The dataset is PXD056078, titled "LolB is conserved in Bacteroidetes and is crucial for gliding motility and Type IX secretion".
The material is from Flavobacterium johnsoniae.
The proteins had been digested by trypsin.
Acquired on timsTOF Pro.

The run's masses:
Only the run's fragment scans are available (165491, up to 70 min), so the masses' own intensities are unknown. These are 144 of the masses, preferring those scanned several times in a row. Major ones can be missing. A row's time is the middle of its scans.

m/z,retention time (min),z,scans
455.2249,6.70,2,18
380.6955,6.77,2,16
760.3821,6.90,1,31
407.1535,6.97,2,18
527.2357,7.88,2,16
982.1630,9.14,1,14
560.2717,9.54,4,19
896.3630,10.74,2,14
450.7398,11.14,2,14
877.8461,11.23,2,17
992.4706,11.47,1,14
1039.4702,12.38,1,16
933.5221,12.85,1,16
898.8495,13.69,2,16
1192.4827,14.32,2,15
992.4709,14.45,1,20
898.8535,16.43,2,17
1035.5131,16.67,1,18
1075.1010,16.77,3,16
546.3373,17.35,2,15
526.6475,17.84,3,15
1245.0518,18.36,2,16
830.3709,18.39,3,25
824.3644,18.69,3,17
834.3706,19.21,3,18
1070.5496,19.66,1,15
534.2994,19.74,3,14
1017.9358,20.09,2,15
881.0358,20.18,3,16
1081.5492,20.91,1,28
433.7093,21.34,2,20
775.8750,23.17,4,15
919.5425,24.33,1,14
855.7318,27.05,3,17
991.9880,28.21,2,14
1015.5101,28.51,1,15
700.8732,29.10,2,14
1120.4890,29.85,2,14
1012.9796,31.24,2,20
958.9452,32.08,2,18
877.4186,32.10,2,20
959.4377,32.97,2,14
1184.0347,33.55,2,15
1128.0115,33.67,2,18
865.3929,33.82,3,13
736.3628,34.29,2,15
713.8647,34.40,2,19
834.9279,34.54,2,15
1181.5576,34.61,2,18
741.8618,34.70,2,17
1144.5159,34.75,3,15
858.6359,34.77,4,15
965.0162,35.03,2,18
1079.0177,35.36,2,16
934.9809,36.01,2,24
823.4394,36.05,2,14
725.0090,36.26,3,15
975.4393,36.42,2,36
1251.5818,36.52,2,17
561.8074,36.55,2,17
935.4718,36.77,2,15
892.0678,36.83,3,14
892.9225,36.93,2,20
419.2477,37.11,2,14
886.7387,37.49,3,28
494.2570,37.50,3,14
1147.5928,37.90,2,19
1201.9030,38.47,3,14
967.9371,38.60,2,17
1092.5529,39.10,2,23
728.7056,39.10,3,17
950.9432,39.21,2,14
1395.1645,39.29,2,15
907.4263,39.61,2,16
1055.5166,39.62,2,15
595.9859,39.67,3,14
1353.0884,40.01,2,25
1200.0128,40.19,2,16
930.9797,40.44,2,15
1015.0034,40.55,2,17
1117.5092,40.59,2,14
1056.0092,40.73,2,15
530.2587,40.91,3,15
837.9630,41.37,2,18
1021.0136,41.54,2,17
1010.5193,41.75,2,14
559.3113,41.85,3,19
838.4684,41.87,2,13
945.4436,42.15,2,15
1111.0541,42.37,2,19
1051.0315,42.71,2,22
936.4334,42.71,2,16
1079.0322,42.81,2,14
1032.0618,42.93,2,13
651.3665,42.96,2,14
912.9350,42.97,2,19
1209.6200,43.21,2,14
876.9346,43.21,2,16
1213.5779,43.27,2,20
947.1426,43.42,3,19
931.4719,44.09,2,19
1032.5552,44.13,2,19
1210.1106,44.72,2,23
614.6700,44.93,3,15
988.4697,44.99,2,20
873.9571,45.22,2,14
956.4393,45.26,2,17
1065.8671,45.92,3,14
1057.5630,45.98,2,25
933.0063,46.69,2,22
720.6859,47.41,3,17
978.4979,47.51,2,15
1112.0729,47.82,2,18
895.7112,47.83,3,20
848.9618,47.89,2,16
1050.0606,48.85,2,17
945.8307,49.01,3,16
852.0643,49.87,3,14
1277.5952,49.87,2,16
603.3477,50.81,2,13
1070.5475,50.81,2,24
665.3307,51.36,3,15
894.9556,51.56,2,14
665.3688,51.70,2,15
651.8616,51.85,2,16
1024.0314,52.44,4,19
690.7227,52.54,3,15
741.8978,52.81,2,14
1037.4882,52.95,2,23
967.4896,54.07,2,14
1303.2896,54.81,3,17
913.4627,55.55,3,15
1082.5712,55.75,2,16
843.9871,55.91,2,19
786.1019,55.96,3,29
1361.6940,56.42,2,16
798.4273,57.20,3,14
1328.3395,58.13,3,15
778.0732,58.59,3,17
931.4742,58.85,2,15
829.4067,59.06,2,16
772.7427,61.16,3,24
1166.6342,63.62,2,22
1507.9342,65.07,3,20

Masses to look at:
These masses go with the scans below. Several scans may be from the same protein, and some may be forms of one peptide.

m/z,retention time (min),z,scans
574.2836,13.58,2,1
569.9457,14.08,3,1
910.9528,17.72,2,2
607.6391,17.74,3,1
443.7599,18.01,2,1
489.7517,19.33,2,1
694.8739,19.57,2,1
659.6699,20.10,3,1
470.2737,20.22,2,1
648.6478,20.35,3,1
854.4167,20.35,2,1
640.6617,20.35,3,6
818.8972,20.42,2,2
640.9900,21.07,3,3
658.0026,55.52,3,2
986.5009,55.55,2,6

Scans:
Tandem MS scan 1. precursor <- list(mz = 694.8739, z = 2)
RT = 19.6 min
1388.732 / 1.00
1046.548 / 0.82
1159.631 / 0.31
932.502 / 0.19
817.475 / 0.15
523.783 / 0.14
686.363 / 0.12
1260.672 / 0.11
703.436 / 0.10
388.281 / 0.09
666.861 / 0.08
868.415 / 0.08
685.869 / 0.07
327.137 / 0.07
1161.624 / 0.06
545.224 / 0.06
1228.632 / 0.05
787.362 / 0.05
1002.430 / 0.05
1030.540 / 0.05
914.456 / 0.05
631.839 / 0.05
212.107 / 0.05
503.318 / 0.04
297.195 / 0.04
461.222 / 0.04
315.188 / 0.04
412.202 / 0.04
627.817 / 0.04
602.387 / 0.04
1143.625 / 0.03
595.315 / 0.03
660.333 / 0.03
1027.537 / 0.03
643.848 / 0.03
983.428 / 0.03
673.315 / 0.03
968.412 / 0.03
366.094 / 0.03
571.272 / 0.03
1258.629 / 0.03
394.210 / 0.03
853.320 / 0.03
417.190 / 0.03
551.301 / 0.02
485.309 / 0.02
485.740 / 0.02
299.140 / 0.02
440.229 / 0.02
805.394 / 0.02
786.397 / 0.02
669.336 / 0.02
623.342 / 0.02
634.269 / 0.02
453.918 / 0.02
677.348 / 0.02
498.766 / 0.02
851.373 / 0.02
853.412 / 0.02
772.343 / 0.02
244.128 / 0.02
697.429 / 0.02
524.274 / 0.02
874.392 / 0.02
Fragment ions: 503.318 [y4], 602.387 [y5], 703.436 [y6], 817.475 [y7], 932.502 [y8], 1046.548 [y9], 523.783 [y9++], 1159.631 [y10], 1260.672 [y11], 787.362 [b8], 485.309 [y4-H2O], 212.107 [b3-H2O], 868.415 [b9-H2O], 983.428 [b10-H2O], 685.869 [precursor-H2O++], 686.363 [precursor-NH3++], 1388.732 [precursor], 244.128 [internal DK]
Call: GATINDNTVDKIK - 0.99
Protein: Leucine dehydrogenase (SAMN05444388_10660, A0A1M5PV76)

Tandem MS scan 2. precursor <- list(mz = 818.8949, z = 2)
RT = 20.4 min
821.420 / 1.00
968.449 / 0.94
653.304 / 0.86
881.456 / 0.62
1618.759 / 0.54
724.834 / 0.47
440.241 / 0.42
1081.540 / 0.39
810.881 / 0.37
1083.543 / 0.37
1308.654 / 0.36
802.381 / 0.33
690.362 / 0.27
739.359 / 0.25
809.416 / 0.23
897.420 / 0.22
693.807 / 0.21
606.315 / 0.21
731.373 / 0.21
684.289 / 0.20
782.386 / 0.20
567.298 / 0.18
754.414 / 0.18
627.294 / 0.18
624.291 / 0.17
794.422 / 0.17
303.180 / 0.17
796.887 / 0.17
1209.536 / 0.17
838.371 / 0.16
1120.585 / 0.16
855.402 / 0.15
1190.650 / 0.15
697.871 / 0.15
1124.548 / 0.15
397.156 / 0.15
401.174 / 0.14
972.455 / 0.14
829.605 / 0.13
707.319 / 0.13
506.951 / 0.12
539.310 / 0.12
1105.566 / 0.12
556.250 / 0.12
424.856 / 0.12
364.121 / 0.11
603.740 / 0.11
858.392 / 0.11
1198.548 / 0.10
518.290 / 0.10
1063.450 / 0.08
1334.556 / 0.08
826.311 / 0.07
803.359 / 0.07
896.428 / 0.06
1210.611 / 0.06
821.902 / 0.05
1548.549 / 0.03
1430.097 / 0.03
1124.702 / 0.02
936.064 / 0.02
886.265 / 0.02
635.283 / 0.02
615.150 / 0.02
Fragment ions: 303.180 [y3], 440.241 [y4], 539.310 [y5], 782.386 [y7], 897.420 [y8], 968.449 [y9], 1081.540 [y10], 556.250 [b6], 855.402 [b9], 838.371 [b9-NH3]
Call: GAANNQLADENVHGAR - 0.85; alternatively something unlisted - 0.15
Protein: Leucine dehydrogenase (SAMN05444388_10660, A0A1M5PV76)

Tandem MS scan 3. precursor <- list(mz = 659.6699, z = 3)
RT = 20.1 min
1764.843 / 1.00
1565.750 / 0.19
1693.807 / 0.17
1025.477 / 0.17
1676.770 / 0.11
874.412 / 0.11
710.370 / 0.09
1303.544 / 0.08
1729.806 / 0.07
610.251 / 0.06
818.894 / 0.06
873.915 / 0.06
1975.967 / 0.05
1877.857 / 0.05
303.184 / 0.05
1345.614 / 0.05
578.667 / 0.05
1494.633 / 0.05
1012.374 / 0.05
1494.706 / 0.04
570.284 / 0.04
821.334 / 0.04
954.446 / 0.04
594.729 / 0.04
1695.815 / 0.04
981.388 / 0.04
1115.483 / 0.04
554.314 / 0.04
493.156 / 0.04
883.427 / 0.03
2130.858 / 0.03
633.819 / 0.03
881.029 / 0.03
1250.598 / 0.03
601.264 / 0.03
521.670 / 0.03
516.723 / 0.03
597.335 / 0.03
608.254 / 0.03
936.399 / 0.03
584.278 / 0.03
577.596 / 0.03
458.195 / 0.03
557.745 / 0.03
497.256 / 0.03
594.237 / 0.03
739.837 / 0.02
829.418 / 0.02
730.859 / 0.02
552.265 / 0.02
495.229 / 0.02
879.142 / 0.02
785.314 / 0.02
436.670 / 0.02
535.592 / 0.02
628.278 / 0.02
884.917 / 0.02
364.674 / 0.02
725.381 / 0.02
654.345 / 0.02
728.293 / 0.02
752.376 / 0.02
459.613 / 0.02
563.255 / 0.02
Fragment ions: 497.256 [y4], 710.370 [y6], 954.446 [y8], 1025.477 [y9], 633.819 [y11++], 1494.706 [y13], 1565.750 [y14], 818.894 [y15++], 1693.807 [y16], 1764.843 [y17], 597.335 [b7], 1676.770 [y16-NH3], 873.915 [y17-H2O++], 874.412 [y17-NH3++], 1250.598 [b13-NH3]
Call: VIAGAANNQLADENVH(+57.02)GAR - 0.75; alternatively something unlisted - 0.25
Protein: Leucine dehydrogenase (SAMN05444388_10660, A0A1M5PV76), if the peptide is right

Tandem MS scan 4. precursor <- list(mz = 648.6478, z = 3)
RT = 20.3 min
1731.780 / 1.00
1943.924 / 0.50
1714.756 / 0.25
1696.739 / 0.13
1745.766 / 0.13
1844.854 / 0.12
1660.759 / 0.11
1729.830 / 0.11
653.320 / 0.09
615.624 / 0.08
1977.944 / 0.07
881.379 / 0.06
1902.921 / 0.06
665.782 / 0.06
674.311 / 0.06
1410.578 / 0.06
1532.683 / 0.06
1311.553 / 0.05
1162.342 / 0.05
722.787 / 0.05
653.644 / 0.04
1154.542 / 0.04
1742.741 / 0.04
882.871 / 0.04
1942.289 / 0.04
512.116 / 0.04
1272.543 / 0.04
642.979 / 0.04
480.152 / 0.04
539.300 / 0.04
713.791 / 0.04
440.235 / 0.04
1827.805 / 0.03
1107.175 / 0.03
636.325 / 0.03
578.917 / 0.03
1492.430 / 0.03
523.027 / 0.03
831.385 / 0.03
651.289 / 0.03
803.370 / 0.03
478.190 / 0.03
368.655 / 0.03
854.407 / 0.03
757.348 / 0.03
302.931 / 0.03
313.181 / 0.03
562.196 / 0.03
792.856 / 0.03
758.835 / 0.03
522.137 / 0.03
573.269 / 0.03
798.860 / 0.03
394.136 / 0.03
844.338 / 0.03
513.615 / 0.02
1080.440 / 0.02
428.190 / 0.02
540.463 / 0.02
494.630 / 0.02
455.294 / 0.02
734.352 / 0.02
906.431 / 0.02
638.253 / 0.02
Fragment ions: 440.235 [y4], 539.300 [y5], 674.311 [y12++], 1532.683 [y14], 1660.759 [y16], 1731.780 [y17], 1844.854 [y18], 615.624 [y18+++], 636.325 [y6-NH3], 665.782 [y12-NH3++], 1714.756 [y17-NH3], 1827.805 [y18-NH3], 642.979 [precursor-NH3+++], 1943.924 [precursor], 428.190 [internal ANNQ]
Call: VIAGAANNQLADENVHGAR and an aluminium ion in place of three protons (+23.958 Da), position not fixed by the fragments - 0.30; alternatively something unlisted - 0.70
Protein: Leucine dehydrogenase (SAMN05444388_10660, A0A1M5PV76), if the peptide is right

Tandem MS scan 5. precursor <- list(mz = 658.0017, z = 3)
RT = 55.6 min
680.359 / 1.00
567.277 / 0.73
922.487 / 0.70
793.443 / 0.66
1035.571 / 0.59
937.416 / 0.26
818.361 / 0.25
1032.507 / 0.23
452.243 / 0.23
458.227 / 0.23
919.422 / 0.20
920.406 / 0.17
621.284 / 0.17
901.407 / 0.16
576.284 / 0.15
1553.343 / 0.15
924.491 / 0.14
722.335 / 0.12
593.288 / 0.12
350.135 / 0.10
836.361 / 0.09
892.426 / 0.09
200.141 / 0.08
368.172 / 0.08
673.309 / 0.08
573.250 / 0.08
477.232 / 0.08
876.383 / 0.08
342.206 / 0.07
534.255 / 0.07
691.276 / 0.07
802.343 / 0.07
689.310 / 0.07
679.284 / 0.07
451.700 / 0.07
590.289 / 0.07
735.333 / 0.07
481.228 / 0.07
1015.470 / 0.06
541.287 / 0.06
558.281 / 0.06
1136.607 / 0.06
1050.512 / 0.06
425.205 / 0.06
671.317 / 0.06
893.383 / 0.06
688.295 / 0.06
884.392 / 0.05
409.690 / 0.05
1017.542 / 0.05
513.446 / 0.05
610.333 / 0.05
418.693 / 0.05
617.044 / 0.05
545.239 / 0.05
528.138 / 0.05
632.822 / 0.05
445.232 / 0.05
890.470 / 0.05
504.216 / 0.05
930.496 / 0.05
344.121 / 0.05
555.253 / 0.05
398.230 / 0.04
Fragment ions: 452.243 [y4], 567.277 [y5], 680.359 [y6], 793.443 [y7], 922.487 [y8], 1035.571 [y9], 1136.607 [y10], 458.227 [b4], 621.284 [b5], 735.333 [b6], 937.416 [b8], 1050.512 [b9], 200.141 [y2-H2O], 1017.542 [y9-H2O], 610.333 [y11-H2O++], 818.361 [b7-H2O], 919.422 [b8-H2O], 920.406 [b8-NH3], 1032.507 [b9-H2O], 593.288 [a5], 350.135 [internal DYA], 445.232 [internal TTLE]
Call: TENIYNTTLEIIDYAAK - 0.99
Protein: Leucine dehydrogenase (SAMN05444388_10660, A0A1M5PV76)

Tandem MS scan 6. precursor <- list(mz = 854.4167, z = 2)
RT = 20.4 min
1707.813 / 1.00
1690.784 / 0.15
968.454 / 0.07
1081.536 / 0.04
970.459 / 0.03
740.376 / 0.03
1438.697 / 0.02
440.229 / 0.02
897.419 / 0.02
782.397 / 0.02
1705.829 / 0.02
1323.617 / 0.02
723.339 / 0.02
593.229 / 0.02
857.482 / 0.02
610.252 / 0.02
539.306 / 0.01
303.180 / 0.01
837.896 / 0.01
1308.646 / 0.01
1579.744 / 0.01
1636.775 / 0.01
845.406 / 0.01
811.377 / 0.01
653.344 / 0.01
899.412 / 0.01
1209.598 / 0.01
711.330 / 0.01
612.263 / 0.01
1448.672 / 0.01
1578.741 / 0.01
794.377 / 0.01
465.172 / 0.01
Relative to scan 2, the neutral mass is about 71.04 Da heavier. Shared peaks include that scan's y3, y5, y7, y8, y9 and y10.
Fragment ions: 303.180 [y3], 440.229 [y4], 539.306 [y5], 653.344 [y6], 782.397 [y7], 897.419 [y8], 968.454 [y9], 1081.536 [y10], 1209.598 [y11], 1323.617 [y12], 1579.744 [y15], 1636.775 [y16], 740.376 [b8], 610.252 [b7-NH3], 723.339 [b8-NH3], 794.377 [b9-NH3], 845.406 [precursor-H2O++], 1707.813 [precursor]
Call: AGAANNQLADENVHGAR - 0.99
Protein: Leucine dehydrogenase (SAMN05444388_10660, A0A1M5PV76)

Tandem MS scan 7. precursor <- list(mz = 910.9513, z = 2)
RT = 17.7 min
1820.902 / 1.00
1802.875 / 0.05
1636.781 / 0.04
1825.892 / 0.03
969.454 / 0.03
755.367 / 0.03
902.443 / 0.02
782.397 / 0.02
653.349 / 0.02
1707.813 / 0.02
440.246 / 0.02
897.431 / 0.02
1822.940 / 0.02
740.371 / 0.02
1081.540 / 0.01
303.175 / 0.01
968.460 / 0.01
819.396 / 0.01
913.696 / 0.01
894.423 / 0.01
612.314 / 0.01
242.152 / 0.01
Against scan 6, the neutral mass is about 113.07 Da heavier. Recurring here: scan 6's y3, y6, y7, y8, y9, y10 and y16.
Fragment ions: 303.175 [y3], 653.349 [y6], 782.397 [y7], 897.431 [y8], 968.460 [y9], 1081.540 [y10], 1636.781 [y16], 1707.813 [y17], 242.152 [b3], 612.314 [b7], 740.371 [b8], 902.443 [precursor-NH3++], 1820.902 [precursor]
Call: IAGAANNQLADENVHGAR - 0.99
Protein: Leucine dehydrogenase (SAMN05444388_10660, A0A1M5PV76)

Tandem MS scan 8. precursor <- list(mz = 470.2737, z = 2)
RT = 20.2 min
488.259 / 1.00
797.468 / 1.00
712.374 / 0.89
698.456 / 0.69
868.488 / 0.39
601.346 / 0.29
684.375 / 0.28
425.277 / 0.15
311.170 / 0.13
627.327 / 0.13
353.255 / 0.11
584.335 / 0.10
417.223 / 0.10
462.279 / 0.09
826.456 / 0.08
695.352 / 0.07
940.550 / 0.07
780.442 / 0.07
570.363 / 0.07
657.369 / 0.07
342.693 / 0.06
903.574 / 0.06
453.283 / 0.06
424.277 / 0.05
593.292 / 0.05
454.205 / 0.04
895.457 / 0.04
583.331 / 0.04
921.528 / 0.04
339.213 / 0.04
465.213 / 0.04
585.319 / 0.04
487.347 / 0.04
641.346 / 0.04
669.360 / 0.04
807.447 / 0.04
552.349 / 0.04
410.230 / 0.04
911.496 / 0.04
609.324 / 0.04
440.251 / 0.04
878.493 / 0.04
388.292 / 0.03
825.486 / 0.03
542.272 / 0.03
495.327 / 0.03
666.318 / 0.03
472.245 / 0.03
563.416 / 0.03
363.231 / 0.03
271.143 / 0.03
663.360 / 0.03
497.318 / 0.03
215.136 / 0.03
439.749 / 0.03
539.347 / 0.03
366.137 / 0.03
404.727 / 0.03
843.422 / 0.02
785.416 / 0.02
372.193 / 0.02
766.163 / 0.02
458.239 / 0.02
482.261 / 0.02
Fragment ions: 417.223 [y3], 488.259 [y4], 601.346 [y5], 684.375 [y6], 342.693 [y6++], 797.468 [y7], 868.488 [y8], 780.442 [y7-NH3]
Call: AALT(-18.01)IAQNR - 0.90
Protein: Leucine dehydrogenase (SAMN05444388_10660, A0A1M5PV76)

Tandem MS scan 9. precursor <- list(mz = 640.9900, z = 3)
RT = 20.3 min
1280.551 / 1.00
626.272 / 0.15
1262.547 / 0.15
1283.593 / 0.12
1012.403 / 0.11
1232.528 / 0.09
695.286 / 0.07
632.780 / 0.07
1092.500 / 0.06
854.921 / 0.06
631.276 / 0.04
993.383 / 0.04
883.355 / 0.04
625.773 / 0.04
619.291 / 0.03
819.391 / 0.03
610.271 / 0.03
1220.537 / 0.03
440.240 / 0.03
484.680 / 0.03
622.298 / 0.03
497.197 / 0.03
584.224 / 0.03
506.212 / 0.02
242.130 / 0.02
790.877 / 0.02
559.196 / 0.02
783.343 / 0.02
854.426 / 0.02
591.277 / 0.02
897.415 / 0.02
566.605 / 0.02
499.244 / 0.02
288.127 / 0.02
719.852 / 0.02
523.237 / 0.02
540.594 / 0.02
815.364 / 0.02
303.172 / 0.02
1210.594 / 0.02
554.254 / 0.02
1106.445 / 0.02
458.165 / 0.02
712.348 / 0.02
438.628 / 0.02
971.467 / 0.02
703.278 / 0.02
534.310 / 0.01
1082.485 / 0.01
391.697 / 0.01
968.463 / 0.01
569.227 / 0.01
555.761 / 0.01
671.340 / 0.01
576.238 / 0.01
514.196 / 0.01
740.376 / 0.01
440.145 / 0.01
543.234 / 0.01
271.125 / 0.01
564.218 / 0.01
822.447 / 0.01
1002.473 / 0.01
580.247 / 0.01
Fragment ions: 303.172 [y3], 440.240 [y4], 391.697 [y7++], 897.415 [y8], 968.463 [y9], 1210.594 [y11], 719.852 [y13++], 790.877 [y15++], 819.391 [y16++], 854.921 [y17++]
Call: VIAGAANNQ(+0.98)LADENVHGAR - 0.45; alternatively VIAGAANN(+0.98)QLADENVHGAR - 0.20; alternatively VIAGAAN(+0.98)NQLADENVHGAR - 0.20
Too few site-determining ions to place the modification firmly.
Protein: Leucine dehydrogenase (SAMN05444388_10660, A0A1M5PV76)

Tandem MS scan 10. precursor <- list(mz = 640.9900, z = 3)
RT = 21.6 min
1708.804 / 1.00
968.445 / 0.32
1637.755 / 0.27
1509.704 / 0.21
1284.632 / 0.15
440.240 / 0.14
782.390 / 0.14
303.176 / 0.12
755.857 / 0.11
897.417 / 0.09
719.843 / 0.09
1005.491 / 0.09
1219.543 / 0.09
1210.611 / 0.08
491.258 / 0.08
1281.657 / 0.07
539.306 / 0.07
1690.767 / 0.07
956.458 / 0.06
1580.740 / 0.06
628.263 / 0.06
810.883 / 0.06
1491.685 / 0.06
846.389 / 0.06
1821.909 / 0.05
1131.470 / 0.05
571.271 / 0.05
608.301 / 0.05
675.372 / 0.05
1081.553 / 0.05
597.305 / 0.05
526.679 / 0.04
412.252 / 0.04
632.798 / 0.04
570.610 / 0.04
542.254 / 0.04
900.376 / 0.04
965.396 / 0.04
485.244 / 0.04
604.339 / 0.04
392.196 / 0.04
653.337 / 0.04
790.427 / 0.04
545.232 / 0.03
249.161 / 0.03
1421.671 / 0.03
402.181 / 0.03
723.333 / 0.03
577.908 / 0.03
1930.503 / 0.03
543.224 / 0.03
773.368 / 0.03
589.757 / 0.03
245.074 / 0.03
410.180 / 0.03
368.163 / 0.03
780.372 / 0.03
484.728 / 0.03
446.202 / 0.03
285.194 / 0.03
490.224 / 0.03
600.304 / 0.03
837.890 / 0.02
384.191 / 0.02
Fragment ions: 303.176 [y3], 440.240 [y4], 539.306 [y5], 653.337 [y6], 782.390 [y7], 897.417 [y8], 968.445 [y9], 484.728 [y9++], 1081.553 [y10], 719.843 [y13++], 1509.704 [y14], 1580.740 [y15], 1637.755 [y16], 1708.804 [y17], 1821.909 [y18], 412.252 [b5], 1491.685 [y14-H2O], 810.883 [y16-NH3++], 1690.767 [y17-H2O], 846.389 [y17-NH3++]
Call: VIAGAAN(+0.98)NQLADENVHGAR - 0.40; alternatively VIAGAANN(+0.98)QLADENVHGAR - 0.40; alternatively VIAGAANNQ(+0.98)LADENVHGAR - 0.15
Too few site-determining ions to place the modification firmly.
Protein: Leucine dehydrogenase (SAMN05444388_10660, A0A1M5PV76)

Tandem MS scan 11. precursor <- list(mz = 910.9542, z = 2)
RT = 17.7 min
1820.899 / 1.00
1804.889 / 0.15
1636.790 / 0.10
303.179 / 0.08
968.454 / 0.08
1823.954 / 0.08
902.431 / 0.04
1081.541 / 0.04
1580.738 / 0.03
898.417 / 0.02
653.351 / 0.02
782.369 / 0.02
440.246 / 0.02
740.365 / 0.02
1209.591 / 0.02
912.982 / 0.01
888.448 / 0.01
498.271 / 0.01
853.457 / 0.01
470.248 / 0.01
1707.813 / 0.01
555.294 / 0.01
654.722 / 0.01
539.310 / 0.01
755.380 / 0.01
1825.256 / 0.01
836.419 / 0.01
Same precursor as scan 7 and at about the same time. Shared peaks include that scan's b8, y3, y6, y9, y10, y16 and y17.
Fragment ions: 303.179 [y3], 539.310 [y5], 653.351 [y6], 968.454 [y9], 1081.541 [y10], 1209.591 [y11], 1636.790 [y16], 1707.813 [y17], 498.271 [b6], 740.365 [b8], 853.457 [b9], 836.419 [b9-NH3], 902.431 [precursor-NH3++], 1820.899 [precursor]
Call: IAGAANNQLADENVHGAR - 0.99
Protein: Leucine dehydrogenase (SAMN05444388_10660, A0A1M5PV76)

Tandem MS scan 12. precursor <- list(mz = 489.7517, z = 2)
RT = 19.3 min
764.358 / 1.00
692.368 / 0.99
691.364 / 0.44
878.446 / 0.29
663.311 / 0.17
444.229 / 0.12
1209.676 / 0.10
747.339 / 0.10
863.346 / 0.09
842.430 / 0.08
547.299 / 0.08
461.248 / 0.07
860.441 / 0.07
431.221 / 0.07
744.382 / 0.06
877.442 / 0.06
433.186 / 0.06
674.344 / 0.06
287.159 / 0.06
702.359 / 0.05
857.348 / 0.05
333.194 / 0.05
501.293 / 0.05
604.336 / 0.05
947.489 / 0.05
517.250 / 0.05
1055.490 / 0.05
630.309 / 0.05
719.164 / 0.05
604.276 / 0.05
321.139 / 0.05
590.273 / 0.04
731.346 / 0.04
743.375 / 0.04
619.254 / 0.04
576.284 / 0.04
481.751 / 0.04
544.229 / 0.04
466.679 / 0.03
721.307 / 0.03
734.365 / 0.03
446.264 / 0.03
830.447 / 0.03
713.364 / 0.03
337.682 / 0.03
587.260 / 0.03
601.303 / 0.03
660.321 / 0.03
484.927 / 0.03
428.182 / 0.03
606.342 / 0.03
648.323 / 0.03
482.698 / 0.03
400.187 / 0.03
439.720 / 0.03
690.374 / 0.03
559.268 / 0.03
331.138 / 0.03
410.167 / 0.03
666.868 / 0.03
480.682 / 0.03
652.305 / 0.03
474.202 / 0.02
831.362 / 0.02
Fragment ions: 333.194 [y2], 461.248 [y3], 576.284 [y4], 663.311 [y5], 764.358 [y6], 877.442 [y7], 444.229 [y3-NH3], 747.339 [y6-NH3]
Call: TITSDQWK - 0.99
Protein: EamA domain-containing protein (Fjoh_2766, A5FG85)

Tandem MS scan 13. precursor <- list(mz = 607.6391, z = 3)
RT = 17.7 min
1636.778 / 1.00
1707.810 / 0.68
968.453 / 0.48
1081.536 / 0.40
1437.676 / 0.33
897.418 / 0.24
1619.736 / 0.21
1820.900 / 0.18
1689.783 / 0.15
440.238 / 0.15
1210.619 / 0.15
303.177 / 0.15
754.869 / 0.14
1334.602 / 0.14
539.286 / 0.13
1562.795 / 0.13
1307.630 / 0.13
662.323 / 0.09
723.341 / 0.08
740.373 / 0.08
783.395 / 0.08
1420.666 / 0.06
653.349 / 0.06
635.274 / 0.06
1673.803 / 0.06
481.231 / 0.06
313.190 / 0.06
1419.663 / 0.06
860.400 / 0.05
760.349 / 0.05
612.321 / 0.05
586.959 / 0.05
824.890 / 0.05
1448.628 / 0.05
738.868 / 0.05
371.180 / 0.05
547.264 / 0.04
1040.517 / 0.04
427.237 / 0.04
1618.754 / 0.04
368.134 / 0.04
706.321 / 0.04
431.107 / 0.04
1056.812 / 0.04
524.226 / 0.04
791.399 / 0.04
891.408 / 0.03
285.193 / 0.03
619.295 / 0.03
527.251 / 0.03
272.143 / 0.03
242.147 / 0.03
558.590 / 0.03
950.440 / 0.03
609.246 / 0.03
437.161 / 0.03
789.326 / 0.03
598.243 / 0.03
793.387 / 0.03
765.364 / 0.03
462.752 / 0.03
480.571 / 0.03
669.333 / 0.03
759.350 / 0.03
Same neutral mass as scan 11, in a different charge state and at about the same time. Recurring here: that scan's b8, y3, y6, y9, y10, y16 and y17.
Fragment ions: 303.177 [y3], 440.238 [y4], 653.349 [y6], 897.418 [y8], 968.453 [y9], 1081.536 [y10], 662.323 [y12++], 1437.676 [y13], 754.869 [y14++], 1636.778 [y16], 1707.810 [y17], 242.147 [b3], 313.190 [b4], 612.321 [b7], 740.373 [b8], 765.364 [y7-NH3], 950.440 [y9-H2O], 1419.663 [y13-H2O], 1420.666 [y13-NH3], 1618.754 [y16-H2O], 1619.736 [y16-NH3], 1689.783 [y17-H2O], 481.231 [b6-NH3], 723.341 [b8-NH3], 285.193 [a4], 1820.900 [precursor]
Call: IAGAANNQLADENVHGAR - 0.99
Protein: Leucine dehydrogenase (SAMN05444388_10660, A0A1M5PV76)

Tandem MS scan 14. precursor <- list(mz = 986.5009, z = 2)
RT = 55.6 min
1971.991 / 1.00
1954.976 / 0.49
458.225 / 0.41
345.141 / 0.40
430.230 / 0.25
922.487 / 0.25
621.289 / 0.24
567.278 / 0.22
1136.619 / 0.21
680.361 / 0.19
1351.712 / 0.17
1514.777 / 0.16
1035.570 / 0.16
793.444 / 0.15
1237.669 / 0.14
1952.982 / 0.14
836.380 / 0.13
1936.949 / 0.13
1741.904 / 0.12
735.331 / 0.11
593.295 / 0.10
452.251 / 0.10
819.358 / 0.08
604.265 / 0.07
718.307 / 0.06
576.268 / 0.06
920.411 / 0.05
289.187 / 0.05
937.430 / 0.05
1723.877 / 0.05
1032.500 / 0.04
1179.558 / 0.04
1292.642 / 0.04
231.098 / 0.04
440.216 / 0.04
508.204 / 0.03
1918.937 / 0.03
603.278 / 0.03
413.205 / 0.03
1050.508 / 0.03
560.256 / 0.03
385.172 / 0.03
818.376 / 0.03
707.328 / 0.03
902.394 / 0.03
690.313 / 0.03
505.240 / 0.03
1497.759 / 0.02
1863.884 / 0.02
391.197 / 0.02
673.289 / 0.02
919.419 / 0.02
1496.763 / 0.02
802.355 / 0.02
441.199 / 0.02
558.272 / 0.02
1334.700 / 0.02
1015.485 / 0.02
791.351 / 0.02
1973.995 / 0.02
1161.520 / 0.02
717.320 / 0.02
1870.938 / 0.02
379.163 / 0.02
Same neutral mass as scan 5, in a different charge state and at about the same time. The peaks in common include that scan's b9, y4, y5, y6, y7, y8, y9 and y10.
Fragment ions: 289.187 [y3], 452.251 [y4], 567.278 [y5], 680.361 [y6], 793.444 [y7], 922.487 [y8], 1035.570 [y9], 1136.619 [y10], 1237.669 [y11], 1351.712 [y12], 1514.777 [y13], 1741.904 [y15], 1870.938 [y16], 231.098 [b2], 345.141 [b3], 458.225 [b4], 621.289 [b5], 735.331 [b6], 836.380 [b7], 937.430 [b8], 1050.508 [b9], 1179.558 [b10], 1292.642 [b11], 1496.763 [y13-H2O], 1497.759 [y13-NH3], 440.216 [b4-H2O], 441.199 [b4-NH3], 603.278 [b5-H2O], 604.265 [b5-NH3], 717.320 [b6-H2O], 718.307 [b6-NH3], 818.376 [b7-H2O], 819.358 [b7-NH3], 919.419 [b8-H2O], 1032.500 [b9-H2O], 430.230 [a4], 593.295 [a5], 1971.991 [precursor], 379.163 [internal YNT], 391.197 [internal NIY], 505.240 [internal NIYN]
Call: TENIYNTTLEIIDYAAK - 0.99
Protein: Leucine dehydrogenase (SAMN05444388_10660, A0A1M5PV76)

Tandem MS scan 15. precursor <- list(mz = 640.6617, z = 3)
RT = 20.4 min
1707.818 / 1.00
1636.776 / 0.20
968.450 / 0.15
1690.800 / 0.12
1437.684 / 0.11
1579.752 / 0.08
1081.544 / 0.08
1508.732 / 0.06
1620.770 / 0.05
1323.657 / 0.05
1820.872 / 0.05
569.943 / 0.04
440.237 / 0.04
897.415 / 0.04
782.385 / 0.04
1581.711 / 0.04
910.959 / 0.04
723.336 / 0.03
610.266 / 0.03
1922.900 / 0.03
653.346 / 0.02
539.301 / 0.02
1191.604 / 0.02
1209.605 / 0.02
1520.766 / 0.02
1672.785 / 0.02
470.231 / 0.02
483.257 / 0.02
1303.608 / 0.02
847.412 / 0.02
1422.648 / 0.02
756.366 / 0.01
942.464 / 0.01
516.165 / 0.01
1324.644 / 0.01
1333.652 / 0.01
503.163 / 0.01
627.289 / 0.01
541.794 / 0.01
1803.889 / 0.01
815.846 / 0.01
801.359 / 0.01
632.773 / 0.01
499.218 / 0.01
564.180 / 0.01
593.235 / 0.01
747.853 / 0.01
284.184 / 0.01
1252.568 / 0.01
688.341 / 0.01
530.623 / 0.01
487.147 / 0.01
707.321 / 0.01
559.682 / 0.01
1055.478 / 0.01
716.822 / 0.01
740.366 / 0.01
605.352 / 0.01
Relative to scan 13, the neutral mass is about 99.07 Da heavier. Shared peaks include that scan's y4, y6, y8, y9, y10, y13, y16 and y17.
Fragment ions: 440.237 [y4], 539.301 [y5], 653.346 [y6], 782.385 [y7], 897.415 [y8], 968.450 [y9], 1081.544 [y10], 1209.605 [y11], 1323.657 [y12], 1437.684 [y13], 1508.732 [y14], 1579.752 [y15], 1636.776 [y16], 1707.818 [y17], 569.943 [y17+++], 1820.872 [y18], 910.959 [y18++], 1191.604 [y11-H2O], 1690.800 [y17-NH3], 1803.889 [y18-NH3]
Call: VIAGAANNQLADENVHGAR - 0.99
Protein: Leucine dehydrogenase (SAMN05444388_10660, A0A1M5PV76)

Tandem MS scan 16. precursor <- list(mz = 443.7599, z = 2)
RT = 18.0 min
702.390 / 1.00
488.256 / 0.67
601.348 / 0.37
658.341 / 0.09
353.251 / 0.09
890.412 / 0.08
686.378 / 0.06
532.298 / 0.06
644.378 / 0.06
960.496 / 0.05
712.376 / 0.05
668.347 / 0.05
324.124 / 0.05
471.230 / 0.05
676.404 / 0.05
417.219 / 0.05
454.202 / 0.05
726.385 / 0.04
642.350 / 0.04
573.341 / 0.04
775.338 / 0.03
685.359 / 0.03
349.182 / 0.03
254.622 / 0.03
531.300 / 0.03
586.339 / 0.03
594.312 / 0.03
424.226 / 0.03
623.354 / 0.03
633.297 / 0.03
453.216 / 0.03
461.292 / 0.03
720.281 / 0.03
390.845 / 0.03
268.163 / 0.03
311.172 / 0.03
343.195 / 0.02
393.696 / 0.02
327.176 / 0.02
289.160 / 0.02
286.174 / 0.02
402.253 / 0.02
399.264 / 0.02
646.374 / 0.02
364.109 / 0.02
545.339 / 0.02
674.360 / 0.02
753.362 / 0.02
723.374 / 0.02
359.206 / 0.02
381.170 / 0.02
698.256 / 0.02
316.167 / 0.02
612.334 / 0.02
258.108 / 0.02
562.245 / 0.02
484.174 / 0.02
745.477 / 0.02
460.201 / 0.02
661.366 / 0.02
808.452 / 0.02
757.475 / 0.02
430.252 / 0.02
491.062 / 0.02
Relative to scan 8, this peptide measures about 53.03 Da lighter. Shared peaks include that scan's y3, y4 and y5.
Fragment ions: 289.160 [y2], 417.219 [y3], 488.256 [y4], 601.348 [y5], 702.390 [y6], 286.174 [b3], 399.264 [b4], 471.230 [y4-NH3], 685.359 [y6-NH3], 268.163 [b3-H2O]
Call: ALTIAQNR - 0.99
Protein: Leucine dehydrogenase (SAMN05444388_10660, A0A1M5PV76)

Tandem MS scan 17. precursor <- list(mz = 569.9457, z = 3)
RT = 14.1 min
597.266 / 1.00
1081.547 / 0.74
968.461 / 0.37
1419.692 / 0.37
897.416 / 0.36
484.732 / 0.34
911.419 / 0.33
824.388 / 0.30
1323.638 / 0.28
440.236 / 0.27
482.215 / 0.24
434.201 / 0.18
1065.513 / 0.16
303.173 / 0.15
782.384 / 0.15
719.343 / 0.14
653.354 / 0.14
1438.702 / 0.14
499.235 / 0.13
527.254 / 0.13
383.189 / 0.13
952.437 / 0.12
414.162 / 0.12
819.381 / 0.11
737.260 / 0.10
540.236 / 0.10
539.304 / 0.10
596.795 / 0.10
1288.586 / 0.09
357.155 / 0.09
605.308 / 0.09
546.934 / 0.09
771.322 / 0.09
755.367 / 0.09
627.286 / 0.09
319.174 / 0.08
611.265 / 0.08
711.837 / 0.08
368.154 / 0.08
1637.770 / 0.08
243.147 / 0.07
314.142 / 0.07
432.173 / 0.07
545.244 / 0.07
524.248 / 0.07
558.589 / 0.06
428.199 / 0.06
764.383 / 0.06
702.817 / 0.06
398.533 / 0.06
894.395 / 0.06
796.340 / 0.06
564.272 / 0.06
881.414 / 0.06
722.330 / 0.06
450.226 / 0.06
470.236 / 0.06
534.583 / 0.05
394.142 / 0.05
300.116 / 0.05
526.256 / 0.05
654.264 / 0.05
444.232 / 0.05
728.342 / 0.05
The same neutral mass as scan 6, at another charge, but 6 min earlier. Recurring here: scan 6's y4, y5, y6, y7, y8, y9, y10 and y12.
Fragment ions: 303.173 [y3], 440.236 [y4], 539.304 [y5], 653.354 [y6], 782.384 [y7], 897.416 [y8], 968.461 [y9], 484.732 [y9++], 1081.547 [y10], 605.308 [y11++], 1323.638 [y12], 719.343 [y13++], 527.254 [y15+++], 499.235 [b6], 627.286 [b7], 764.383 [y7-H2O], 383.189 [y7-NH3++], 596.795 [y11-NH3++], 1419.692 [y13-H2O], 368.154 [b5-NH3], 564.272 [precursor-NH3+++], 357.155 [internal NNQ], 470.236 [internal NNQL]
Call: AGAANNQLADENVHGAR - 0.99
Protein: Leucine dehydrogenase (SAMN05444388_10660, A0A1M5PV76)

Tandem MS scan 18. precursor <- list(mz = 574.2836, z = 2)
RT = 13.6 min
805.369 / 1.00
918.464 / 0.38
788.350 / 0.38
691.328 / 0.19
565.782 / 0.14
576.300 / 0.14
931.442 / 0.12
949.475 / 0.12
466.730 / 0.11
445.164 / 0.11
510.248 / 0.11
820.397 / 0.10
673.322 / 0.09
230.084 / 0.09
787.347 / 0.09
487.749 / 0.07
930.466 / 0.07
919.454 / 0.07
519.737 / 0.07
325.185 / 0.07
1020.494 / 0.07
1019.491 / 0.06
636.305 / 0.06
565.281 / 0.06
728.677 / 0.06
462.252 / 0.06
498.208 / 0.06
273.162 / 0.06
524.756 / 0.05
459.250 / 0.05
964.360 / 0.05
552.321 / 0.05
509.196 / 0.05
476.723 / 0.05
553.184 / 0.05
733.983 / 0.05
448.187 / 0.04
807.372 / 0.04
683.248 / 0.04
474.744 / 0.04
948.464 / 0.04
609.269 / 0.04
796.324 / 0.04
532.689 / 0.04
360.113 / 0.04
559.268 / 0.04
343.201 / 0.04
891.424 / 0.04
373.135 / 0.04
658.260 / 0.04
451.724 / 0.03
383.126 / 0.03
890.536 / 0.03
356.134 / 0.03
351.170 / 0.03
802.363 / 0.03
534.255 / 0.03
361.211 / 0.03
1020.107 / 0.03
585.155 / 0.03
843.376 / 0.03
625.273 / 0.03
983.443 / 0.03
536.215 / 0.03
Relative to scan 1, the neutral mass is about 241.18 Da lighter. Shared peaks include scan 1's b8. Shifted by that mass: that scan's y5 to 361.211 (y3 here), y6 to 462.252 (y4 here), y7 to 576.300 (y5 here), y8 to 691.328 (y6 here), y9 to 805.369 (y7 here).
Fragment ions: 361.211 [y3], 462.252 [y4], 576.300 [y5], 691.328 [y6], 805.369 [y7], 918.464 [y8], 1019.491 [y9], 510.248 [y9++], 343.201 [b4], 787.347 [b8], 559.268 [y5-NH3], 673.322 [y6-H2O], 788.350 [y7-NH3], 325.185 [b4-H2O], 983.443 [b10-H2O], 565.281 [precursor-H2O++], 1020.494 [y9 13C]
Call: GATINDNTVDK - 0.99
Protein: Leucine dehydrogenase (SAMN05444388_10660, A0A1M5PV76)

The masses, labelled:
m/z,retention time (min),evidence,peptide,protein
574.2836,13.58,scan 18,GATINDNTVDK,Leucine dehydrogenase (A0A1M5PV76)
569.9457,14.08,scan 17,AGAANNQLADENVHGAR,Leucine dehydrogenase (A0A1M5PV76)
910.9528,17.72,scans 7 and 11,IAGAANNQLADENVHGAR,Leucine dehydrogenase (A0A1M5PV76)
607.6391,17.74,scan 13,IAGAANNQLADENVHGAR,Leucine dehydrogenase (A0A1M5PV76)
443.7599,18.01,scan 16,ALTIAQNR,Leucine dehydrogenase (A0A1M5PV76)
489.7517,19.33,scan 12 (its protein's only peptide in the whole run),TITSDQWK,EamA domain-containing protein (A5FG85) (rests on one peptide)
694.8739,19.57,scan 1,GATINDNTVDKIK,Leucine dehydrogenase (A0A1M5PV76)
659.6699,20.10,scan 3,VIAGAANNQLADENVH(+57.02)GAR (uncertain),"Leucine dehydrogenase (A0A1M5PV76), if the peptide is right"
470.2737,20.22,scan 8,AALT(-18.01)IAQNR,Leucine dehydrogenase (A0A1M5PV76)
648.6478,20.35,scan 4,VIAGAANNQLADENVHGAR with an aluminium ion in place of three protons (+23.958 Da) (unlocalised) (only a guess),"Leucine dehydrogenase (A0A1M5PV76), if the peptide is right"
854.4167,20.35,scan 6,AGAANNQLADENVHGAR,Leucine dehydrogenase (A0A1M5PV76)
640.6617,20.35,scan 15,VIAGAANNQLADENVHGAR,Leucine dehydrogenase (A0A1M5PV76)
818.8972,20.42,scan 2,GAANNQLADENVHGAR,Leucine dehydrogenase (A0A1M5PV76)
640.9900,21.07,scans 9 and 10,VIAGAANNQ(+0.98)LADENVHGAR (site uncertain),Leucine dehydrogenase (A0A1M5PV76)
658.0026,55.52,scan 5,TENIYNTTLEIIDYAAK,Leucine dehydrogenase (A0A1M5PV76)
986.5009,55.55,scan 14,TENIYNTTLEIIDYAAK,Leucine dehydrogenase (A0A1M5PV76)

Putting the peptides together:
- Scans 1, 2, 5, 6, 7, 8, 9, 10, 11, 13, 14, 15, 16, 17 and 18: 9 peptides of Leucine dehydrogenase (SAMN05444388_10660, A0A1M5PV76). These scans cover residues 279-291, 294-312, 350-366 and 374-382 of its 393 residues. Scans 3 and 4 may belong here too.